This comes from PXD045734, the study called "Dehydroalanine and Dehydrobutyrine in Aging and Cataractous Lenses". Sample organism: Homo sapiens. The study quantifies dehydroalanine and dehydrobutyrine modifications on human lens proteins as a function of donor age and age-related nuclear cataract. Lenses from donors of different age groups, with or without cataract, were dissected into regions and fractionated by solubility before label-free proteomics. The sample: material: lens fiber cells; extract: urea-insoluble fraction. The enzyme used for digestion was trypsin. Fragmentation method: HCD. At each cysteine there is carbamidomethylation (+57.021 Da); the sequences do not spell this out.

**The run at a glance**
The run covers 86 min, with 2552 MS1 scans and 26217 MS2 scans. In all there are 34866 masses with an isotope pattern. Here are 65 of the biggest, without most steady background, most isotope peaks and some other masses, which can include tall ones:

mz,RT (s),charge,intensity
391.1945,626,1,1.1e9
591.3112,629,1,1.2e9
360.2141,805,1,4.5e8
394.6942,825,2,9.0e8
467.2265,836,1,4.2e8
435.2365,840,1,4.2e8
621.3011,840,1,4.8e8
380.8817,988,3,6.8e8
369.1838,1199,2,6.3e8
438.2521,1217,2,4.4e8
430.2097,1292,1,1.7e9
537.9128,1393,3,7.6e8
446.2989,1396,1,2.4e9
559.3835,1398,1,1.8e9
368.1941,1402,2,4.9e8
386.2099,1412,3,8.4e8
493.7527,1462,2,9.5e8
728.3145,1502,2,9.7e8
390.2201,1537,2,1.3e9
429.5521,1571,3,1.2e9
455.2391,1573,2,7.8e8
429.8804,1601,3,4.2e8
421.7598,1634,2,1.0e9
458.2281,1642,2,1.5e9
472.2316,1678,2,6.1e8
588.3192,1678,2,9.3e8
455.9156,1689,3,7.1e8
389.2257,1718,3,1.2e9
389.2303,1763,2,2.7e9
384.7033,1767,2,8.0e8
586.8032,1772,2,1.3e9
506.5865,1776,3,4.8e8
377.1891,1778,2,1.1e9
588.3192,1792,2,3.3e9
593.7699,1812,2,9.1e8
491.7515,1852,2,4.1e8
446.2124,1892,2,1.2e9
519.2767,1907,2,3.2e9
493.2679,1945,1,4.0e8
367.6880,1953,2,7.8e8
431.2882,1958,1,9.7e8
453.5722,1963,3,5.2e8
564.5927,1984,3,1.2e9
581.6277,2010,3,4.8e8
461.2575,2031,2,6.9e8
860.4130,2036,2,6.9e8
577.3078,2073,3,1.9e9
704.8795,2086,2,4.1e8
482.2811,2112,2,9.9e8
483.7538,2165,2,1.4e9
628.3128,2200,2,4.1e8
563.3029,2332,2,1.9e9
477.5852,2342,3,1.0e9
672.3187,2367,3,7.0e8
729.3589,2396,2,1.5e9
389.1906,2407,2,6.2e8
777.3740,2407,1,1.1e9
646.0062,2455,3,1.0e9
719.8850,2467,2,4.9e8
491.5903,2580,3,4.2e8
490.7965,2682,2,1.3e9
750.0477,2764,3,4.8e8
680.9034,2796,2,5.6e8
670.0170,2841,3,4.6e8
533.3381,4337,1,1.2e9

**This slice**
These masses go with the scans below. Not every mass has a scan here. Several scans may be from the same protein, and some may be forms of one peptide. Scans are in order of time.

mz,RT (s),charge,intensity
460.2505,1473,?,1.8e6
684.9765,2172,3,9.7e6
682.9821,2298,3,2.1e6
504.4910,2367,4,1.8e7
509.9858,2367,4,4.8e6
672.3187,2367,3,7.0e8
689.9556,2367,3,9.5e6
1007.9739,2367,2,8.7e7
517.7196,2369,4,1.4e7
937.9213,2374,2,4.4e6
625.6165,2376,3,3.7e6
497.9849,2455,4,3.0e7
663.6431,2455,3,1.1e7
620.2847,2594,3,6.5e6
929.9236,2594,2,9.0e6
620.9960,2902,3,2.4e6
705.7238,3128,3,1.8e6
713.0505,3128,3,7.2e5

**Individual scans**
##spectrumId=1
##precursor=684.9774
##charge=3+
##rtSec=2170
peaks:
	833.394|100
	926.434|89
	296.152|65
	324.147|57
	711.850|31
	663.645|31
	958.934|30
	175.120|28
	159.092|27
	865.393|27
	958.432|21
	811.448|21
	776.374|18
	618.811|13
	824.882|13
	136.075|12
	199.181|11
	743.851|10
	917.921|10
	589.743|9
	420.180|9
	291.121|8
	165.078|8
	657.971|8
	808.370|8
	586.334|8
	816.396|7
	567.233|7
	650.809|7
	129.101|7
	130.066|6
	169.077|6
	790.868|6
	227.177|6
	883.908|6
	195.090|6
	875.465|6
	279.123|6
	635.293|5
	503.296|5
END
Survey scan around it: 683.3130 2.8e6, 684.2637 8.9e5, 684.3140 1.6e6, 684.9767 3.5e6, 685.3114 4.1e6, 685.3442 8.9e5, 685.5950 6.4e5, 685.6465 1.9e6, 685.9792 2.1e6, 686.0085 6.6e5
Peptide candidates: no peptide assigned

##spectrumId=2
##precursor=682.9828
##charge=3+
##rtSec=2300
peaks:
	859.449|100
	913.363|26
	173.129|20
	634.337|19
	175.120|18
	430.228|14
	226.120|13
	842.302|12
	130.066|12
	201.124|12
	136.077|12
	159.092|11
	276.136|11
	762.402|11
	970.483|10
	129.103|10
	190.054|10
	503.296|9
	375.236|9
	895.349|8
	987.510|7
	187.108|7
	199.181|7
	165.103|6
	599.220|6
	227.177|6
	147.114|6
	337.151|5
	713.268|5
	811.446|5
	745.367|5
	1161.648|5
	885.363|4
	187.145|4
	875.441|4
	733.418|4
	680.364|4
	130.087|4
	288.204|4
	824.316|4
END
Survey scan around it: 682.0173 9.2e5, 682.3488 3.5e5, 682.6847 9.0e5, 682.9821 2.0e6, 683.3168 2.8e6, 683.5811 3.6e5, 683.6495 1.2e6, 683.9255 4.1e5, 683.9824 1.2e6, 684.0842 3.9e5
Peptide candidates:
- HW(+31.99)NEWGAFQPQMQSLR [80%]
- HWNEW(+31.99)GAFQPQMQSLR [5%]
Localization is not certain.
From: Beta-crystallin B1 (CRYBB1, P53674)
Annotated peaks (top candidate):
159.092 immonium W
173.129 internal SL-CO
175.120 y1
201.124 internal SL
226.120 internal QP
276.136 internal FQ
288.204 y2
375.236 y3
430.228 y7²⁺
503.296 y4
599.220 b4
634.337 y5
745.367 y6-NH3
762.402 y6
824.316 b6-H2O
859.449 y7
885.363 a7
895.349 b7-H2O
913.363 b7
970.483 y8-NH3
987.510 y8

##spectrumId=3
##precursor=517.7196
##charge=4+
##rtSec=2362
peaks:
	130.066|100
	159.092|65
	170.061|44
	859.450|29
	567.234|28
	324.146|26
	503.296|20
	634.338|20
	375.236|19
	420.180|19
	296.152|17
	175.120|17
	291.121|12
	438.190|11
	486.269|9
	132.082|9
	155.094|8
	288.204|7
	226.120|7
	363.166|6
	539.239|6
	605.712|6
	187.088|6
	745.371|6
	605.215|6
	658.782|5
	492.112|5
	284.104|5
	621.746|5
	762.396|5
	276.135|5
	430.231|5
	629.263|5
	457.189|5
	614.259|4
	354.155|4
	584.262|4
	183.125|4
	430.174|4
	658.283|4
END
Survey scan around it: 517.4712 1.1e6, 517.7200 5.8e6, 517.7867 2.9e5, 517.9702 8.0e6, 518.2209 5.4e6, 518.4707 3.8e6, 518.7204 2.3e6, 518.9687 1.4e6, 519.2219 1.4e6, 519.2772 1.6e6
Peptide candidates: no confident match

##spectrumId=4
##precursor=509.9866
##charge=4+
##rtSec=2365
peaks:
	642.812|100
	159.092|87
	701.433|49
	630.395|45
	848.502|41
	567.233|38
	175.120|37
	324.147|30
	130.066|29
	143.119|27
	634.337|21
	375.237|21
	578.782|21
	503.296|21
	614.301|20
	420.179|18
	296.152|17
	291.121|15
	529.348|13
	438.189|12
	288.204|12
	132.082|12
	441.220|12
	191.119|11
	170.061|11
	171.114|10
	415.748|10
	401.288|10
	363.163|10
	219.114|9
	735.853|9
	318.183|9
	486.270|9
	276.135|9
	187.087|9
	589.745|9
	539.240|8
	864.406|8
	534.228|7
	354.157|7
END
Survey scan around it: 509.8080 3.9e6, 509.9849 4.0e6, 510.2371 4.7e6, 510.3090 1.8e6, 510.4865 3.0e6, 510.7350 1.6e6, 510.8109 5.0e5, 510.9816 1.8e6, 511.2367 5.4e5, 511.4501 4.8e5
Peptide candidates: no reliable match

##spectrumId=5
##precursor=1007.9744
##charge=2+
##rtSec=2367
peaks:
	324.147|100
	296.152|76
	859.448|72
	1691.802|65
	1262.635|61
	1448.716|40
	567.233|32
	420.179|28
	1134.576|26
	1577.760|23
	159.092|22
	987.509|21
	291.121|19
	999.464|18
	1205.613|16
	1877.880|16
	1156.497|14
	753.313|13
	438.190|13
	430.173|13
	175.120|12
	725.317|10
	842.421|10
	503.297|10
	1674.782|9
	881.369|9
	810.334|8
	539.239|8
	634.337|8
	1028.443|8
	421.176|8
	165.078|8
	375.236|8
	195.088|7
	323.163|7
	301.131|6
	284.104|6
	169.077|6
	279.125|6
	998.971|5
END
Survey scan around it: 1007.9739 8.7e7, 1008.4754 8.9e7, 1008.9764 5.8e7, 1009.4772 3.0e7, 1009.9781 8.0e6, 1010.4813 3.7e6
Peptide candidates:
- HWNEWGAFQPQMQSLR [99%]
From: Beta-crystallin B1 (CRYBB1, P53674)
Annotated peaks:
159.092 immonium W
175.120 y1
296.152 a2
301.131 internal WN
324.147 b2
375.236 y3
420.179 b3-H2O
430.173 internal WNE
438.190 b3
503.297 y4
539.239 a4
567.233 b4
634.337 y5
725.317 a5
753.313 b5
810.334 b6
842.421 y7-NH3
859.448 y7
881.369 b7
987.509 y8
998.971 precursor-H2O²⁺
999.464 precursor-NH3²⁺
1028.443 b8
1134.576 y9
1156.497 b9
1205.613 y10
1262.635 y11
1448.716 y12
1577.760 y13
1674.782 y14-NH3
1691.802 y14
1877.880 y15

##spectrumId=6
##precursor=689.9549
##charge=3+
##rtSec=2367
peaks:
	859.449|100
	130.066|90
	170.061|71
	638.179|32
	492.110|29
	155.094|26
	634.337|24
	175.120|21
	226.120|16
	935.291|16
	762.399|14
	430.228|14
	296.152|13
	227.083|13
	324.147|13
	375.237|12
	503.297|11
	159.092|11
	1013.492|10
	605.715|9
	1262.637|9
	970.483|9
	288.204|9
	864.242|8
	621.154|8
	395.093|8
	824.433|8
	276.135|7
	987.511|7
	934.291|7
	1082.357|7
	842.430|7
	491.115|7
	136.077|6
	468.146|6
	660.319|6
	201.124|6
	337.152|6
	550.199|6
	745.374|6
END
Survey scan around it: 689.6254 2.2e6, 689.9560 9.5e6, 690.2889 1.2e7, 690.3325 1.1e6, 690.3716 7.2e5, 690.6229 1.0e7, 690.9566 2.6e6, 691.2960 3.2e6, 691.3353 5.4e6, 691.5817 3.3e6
Relative to scan 5, this peptide measures about 52.91 Da heavier. Recurring here: scan 5's b2, y1, y3, y4, y5, y7, y8 and y11. Moved by the same mass: that scan's b7 to 934.291.
Peptide candidates:
- HWNEWGAFQPQMQSLR and an iron(III) ion in place of three protons (+52.911 Da), position not fixed by the fragments [90%]
From: Beta-crystallin B1 (CRYBB1, P53674)
Annotated peaks:
159.092 immonium W
175.120 y1
201.124 internal SL
226.120 internal QP
276.135 internal FQ
288.204 y2
296.152 a2
324.147 b2
375.237 y3
430.228 y7²⁺
503.297 y4
634.337 y5
745.374 y6-NH3
762.399 y6
842.430 y7-NH3
859.449 y7
934.291 b7
970.483 y8-NH3
987.511 y8
1262.637 y11

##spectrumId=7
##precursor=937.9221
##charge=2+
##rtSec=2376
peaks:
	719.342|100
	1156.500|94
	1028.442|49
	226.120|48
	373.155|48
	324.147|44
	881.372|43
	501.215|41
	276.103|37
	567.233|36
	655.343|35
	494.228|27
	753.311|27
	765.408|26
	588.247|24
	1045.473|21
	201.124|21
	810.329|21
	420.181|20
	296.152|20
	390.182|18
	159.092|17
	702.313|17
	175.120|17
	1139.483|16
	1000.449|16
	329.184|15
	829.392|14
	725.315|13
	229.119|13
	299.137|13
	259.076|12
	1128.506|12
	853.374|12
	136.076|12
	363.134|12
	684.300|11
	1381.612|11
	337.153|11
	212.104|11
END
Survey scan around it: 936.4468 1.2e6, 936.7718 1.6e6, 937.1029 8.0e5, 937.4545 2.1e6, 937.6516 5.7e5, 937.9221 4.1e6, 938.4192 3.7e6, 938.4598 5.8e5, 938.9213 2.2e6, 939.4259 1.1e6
Compared with scan 5, the neutral mass is about 140.10 Da lighter. Shared peaks include that scan's b2, b4, b5, b6, b7, b8 and b9. Moved by the same mass: that scan's y5 to 494.228 (y4 here), y7 to 719.342 (y6 here).
Peptide candidates:
- HWNEWGAFQPQM(+15.99)QSL [99%]
From: Beta-crystallin B1 (CRYBB1, P53674)
Annotated peaks:
159.092 immonium W
201.124 y2-H2O
226.120 internal QP
276.103 internal QM(+15.99)
296.152 a2
324.147 b2
329.184 y3-H2O
363.134 internal M(+15.99)QS
373.155 internal EWG
420.181 b3-H2O
494.228 y4
501.215 internal QPQM(+15.99)
567.233 b4
588.247 internal PQM(+15.99)QS
655.343 y6-CH4SO
702.313 y6-NH3
719.342 y6
725.315 a5
753.311 b5
810.329 b6
829.392 y7-H2O
853.374 a7
881.372 b7
1000.449 a8
1028.442 b8
1128.506 a9
1139.483 b9-NH3
1156.500 b9
1381.612 b11

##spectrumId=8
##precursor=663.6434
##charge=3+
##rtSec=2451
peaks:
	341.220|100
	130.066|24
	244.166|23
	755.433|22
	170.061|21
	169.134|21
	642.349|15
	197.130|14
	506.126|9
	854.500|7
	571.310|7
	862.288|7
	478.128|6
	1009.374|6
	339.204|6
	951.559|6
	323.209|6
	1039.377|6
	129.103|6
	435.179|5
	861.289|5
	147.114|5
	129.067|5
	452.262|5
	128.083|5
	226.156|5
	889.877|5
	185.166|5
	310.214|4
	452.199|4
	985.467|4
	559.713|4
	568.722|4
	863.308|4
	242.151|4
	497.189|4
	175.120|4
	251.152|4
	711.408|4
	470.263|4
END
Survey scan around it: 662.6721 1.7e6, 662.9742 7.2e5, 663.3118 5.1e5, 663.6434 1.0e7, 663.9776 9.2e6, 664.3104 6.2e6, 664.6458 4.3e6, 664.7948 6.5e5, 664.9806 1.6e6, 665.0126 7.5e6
Peptide candidates:
- QWHLEGSFPVLATEPPK, carrying an iron(III) ion in place of three protons (+52.911 Da) at an undetermined site [90%]
From: Beta-crystallin B1 (CRYBB1, P53674)
Annotated peaks:
129.103 y1-H2O
147.114 y1
169.134 internal PV-CO
197.130 internal PV
226.156 y2-H2O
244.166 y2
251.152 internal HL
310.214 internal PVL
323.209 y3-H2O
341.220 y3
435.179 b3-NH3
470.263 y4
571.310 y5
642.349 y6
755.433 y7
854.500 y8
951.559 y9

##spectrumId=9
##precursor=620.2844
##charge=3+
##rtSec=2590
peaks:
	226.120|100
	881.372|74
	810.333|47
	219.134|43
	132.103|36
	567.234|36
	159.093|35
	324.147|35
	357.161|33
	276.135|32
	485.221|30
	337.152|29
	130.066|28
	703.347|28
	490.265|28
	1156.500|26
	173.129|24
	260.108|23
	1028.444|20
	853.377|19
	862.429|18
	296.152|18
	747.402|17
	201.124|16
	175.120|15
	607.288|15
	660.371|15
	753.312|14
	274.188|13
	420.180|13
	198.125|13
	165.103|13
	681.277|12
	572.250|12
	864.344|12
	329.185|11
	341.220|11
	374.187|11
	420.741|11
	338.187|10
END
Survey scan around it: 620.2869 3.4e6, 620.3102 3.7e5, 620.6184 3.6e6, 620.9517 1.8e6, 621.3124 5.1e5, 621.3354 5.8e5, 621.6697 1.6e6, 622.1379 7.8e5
Relative to scan 7, the neutral mass is about 16.00 Da lighter. Shared peaks include scan 7's b2, b4, b5, b6, b7, b8 and b9. Shifted by that mass: that scan's y6 to 703.347.
Peptide candidates:
- HWNEWGAFQPQMQSL [99%]
From: Beta-crystallin B1 (CRYBB1, P53674)
Annotated peaks:
132.103 y1
159.093 immonium W
198.125 internal QP-CO
201.124 y2-H2O
219.134 y2
226.120 internal QP
260.108 internal QM
276.135 internal FQ
296.152 a2
324.147 b2
329.185 y3-H2O
357.161 internal PQM
420.180 b3-H2O
485.221 internal QPQM
567.234 b4
572.250 internal PQMQS
703.347 y6
753.312 b5
810.333 b6
853.377 a7
864.344 b7-NH3
881.372 b7
1028.444 b8
1156.500 b9

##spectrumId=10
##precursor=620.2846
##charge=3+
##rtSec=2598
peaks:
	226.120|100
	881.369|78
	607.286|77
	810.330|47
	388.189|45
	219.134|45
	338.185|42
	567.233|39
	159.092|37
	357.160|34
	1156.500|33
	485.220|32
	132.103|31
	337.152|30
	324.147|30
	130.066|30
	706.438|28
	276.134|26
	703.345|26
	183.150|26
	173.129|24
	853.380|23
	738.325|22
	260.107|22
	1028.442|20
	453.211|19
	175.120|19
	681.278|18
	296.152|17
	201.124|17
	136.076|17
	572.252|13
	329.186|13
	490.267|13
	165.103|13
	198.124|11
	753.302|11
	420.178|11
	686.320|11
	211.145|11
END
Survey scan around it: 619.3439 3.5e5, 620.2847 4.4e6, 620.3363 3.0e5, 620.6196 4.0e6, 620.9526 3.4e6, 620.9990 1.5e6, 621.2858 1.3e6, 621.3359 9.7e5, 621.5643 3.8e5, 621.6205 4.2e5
Same precursor as scan 9 and at about the same time. Recurring here: that scan's b5, b6, b7, b8, b9, y1, y2 and y6.
Peptide candidates:
- HWNEWGAFQPQMQSL [99%]
From: Beta-crystallin B1 (CRYBB1, P53674)
Annotated peaks:
132.103 y1
159.092 immonium W
198.124 internal QP-CO
201.124 y2-H2O
219.134 y2
226.120 internal QP
260.107 internal QM
276.134 internal FQ
296.152 a2
324.147 b2
329.186 y3-H2O
357.160 internal PQM
420.178 b3-H2O
485.220 internal QPQM
567.233 b4
572.252 internal PQMQS
686.320 y6-NH3
703.345 y6
753.302 b5
810.330 b6
853.380 a7
881.369 b7
1028.442 b8
1156.500 b9

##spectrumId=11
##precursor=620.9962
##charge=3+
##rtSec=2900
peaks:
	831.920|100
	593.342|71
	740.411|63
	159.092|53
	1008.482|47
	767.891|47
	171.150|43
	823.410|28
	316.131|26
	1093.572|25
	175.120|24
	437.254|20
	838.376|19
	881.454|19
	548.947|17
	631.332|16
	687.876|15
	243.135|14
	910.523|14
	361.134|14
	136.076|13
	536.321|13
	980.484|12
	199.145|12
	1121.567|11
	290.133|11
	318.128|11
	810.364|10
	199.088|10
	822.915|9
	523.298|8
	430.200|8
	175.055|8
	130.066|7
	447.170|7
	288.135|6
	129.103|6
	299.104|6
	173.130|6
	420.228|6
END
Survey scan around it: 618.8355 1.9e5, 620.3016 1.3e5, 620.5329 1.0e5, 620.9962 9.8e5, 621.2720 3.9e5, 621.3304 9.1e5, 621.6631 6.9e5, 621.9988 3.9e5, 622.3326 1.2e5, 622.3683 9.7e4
Peptide candidates:
- VVQCISELGIFGVYVR with a sodium ion in place of a proton (+21.982 Da); the site is not settled [90%]
From: Glutathione synthetase (GSS, P48637)
Annotated peaks:
136.076 immonium Y
171.150 a2
175.120 y1
199.145 b2
420.228 y3-NH3
437.254 y3
536.321 y4
593.342 y5
631.332 y11²⁺
687.876 y12²⁺
740.411 y6
767.891 y13²⁺
822.915 y14-H2O²⁺
823.410 y14-NH3²⁺
831.920 y14²⁺
838.376 b7
881.454 y15²⁺
910.523 y8
980.484 a9
1008.482 b9
1093.572 a10
1121.567 b10

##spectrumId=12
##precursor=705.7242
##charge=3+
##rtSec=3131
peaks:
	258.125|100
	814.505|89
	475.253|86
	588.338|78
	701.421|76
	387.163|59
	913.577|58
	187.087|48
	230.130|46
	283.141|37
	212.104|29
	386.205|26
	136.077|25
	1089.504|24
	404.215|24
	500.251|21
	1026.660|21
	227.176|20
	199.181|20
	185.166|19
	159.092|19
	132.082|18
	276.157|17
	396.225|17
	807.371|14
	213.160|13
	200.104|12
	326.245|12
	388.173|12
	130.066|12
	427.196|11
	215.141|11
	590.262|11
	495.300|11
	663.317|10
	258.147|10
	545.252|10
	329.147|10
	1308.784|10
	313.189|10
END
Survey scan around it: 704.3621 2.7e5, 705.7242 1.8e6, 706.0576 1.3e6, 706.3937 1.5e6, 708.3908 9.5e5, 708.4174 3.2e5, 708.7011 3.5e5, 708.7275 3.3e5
Peptide candidates:
- AWELYGSPNALVLLIAQEK [99%]
From: Glutathione synthetase (GSS, P48637)
Annotated peaks:
136.077 immonium Y
159.092 immonium W
185.166 internal LV-CO
199.181 internal LL-CO
200.104 internal AQ
212.104 internal PN
213.160 internal LV
227.176 internal LL
230.130 a2
258.125 b2
258.147 y2-H2O
276.157 y2
283.141 internal PNA
313.189 internal IAQ
326.245 internal LVL
329.147 internal AQE
386.205 y3-H2O
396.225 internal PNAL
404.215 y3
475.253 y4
500.251 b4
588.338 y5
663.317 b5
701.421 y6
807.371 b7
814.505 y7
913.577 y8
1026.660 y9
1089.504 b10
1308.784 y12

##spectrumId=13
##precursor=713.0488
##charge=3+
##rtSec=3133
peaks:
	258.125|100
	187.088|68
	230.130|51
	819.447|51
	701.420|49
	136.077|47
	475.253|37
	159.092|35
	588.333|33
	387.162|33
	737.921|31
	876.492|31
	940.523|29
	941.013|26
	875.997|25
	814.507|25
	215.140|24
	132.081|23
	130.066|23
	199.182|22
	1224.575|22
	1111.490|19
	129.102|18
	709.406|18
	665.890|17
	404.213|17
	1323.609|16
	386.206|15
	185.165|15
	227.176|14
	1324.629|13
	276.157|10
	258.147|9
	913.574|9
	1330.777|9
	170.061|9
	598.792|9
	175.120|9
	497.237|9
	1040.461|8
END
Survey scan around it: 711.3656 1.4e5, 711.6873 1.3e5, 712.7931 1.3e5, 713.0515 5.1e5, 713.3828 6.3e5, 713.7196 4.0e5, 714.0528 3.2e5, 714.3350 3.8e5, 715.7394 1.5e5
Peptide candidates: none found

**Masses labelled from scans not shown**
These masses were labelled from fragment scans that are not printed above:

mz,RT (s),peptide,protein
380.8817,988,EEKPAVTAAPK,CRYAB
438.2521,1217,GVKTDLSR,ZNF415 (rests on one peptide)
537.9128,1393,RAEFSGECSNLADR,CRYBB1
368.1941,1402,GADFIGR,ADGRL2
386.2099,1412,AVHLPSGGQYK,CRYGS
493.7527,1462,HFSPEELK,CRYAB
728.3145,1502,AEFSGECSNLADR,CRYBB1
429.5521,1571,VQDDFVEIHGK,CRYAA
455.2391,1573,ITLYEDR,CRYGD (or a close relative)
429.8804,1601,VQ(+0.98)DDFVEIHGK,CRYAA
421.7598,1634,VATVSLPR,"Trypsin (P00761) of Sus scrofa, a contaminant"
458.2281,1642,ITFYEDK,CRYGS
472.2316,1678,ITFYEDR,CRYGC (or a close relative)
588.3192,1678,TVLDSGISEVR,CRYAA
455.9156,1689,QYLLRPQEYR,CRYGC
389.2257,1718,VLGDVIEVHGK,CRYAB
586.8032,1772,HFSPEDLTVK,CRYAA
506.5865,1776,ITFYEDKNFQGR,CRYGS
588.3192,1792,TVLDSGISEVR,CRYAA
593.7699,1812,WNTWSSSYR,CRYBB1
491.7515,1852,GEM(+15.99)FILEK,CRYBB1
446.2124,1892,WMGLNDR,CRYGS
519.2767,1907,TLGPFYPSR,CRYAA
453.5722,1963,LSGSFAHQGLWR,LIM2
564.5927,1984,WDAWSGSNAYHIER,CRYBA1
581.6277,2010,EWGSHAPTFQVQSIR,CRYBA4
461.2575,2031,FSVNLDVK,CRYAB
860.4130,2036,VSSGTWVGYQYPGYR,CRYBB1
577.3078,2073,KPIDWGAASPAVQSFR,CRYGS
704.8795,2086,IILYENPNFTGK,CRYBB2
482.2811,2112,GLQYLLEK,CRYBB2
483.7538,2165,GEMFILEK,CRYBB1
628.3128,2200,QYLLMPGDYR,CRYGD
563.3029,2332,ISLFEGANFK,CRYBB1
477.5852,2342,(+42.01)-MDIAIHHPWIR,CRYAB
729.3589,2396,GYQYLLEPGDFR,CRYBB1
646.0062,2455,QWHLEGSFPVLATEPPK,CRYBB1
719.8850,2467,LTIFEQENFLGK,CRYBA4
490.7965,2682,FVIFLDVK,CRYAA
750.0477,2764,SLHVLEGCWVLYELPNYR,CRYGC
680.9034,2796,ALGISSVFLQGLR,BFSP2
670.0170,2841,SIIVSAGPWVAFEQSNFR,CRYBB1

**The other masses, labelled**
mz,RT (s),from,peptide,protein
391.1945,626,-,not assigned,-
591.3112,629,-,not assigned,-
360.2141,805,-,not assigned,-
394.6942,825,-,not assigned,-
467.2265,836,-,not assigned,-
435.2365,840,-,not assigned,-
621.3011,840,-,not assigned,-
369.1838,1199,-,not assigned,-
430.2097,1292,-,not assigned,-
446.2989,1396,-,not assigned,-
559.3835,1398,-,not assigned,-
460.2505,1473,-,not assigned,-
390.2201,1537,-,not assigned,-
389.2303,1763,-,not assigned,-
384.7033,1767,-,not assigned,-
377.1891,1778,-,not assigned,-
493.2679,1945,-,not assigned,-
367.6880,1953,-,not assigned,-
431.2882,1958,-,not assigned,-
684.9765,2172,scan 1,not assigned,-
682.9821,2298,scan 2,HW(+31.99)NEWGAFQPQMQSLR (site uncertain),CRYBB1
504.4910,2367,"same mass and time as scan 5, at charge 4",HWNEWGAFQPQMQSLR,CRYBB1
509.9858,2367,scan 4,not assigned,-
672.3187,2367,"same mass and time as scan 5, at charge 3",HWNEWGAFQPQMQSLR,CRYBB1
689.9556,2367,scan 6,HWNEWGAFQPQMQSLR with an iron(III) ion in place of three protons (+52.911 Da) (unlocalised),CRYBB1
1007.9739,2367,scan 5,HWNEWGAFQPQMQSLR,CRYBB1
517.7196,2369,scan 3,not assigned,-
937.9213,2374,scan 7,HWNEWGAFQPQM(+15.99)QSL,CRYBB1
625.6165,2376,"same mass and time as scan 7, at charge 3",HWNEWGAFQPQM(+15.99)QSL,CRYBB1
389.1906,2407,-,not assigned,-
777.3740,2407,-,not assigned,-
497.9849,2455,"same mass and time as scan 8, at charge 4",QWHLEGSFPVLATEPPK with an iron(III) ion in place of three protons (+52.911 Da); the site is not settled,CRYBB1
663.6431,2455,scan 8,"QWHLEGSFPVLATEPPK and an iron(III) ion in place of three protons (+52.911 Da), position not fixed by the fragments",CRYBB1
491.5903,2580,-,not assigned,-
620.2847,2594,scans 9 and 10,HWNEWGAFQPQMQSL,CRYBB1
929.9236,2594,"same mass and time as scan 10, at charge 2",HWNEWGAFQPQMQSL,CRYBB1
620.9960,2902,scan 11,"VVQCISELGIFGVYVR, carrying a sodium ion in place of a proton (+21.982 Da) at an undetermined site",GSS
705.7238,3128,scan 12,AWELYGSPNALVLLIAQEK,GSS
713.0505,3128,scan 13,not assigned,-
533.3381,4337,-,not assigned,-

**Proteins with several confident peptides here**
- Scans 2, 5, 6, 7, 8, 9 and 10: 3 peptides of Beta-crystallin B1 (CRYBB1, P53674). These scans cover residues 215-230 and 236-252 of its 252 residues.
- Scans 11 and 12: 2 peptides of Glutathione synthetase (GSS, P48637). These scans cover residues 195-213 and 419-434 of its 474 residues.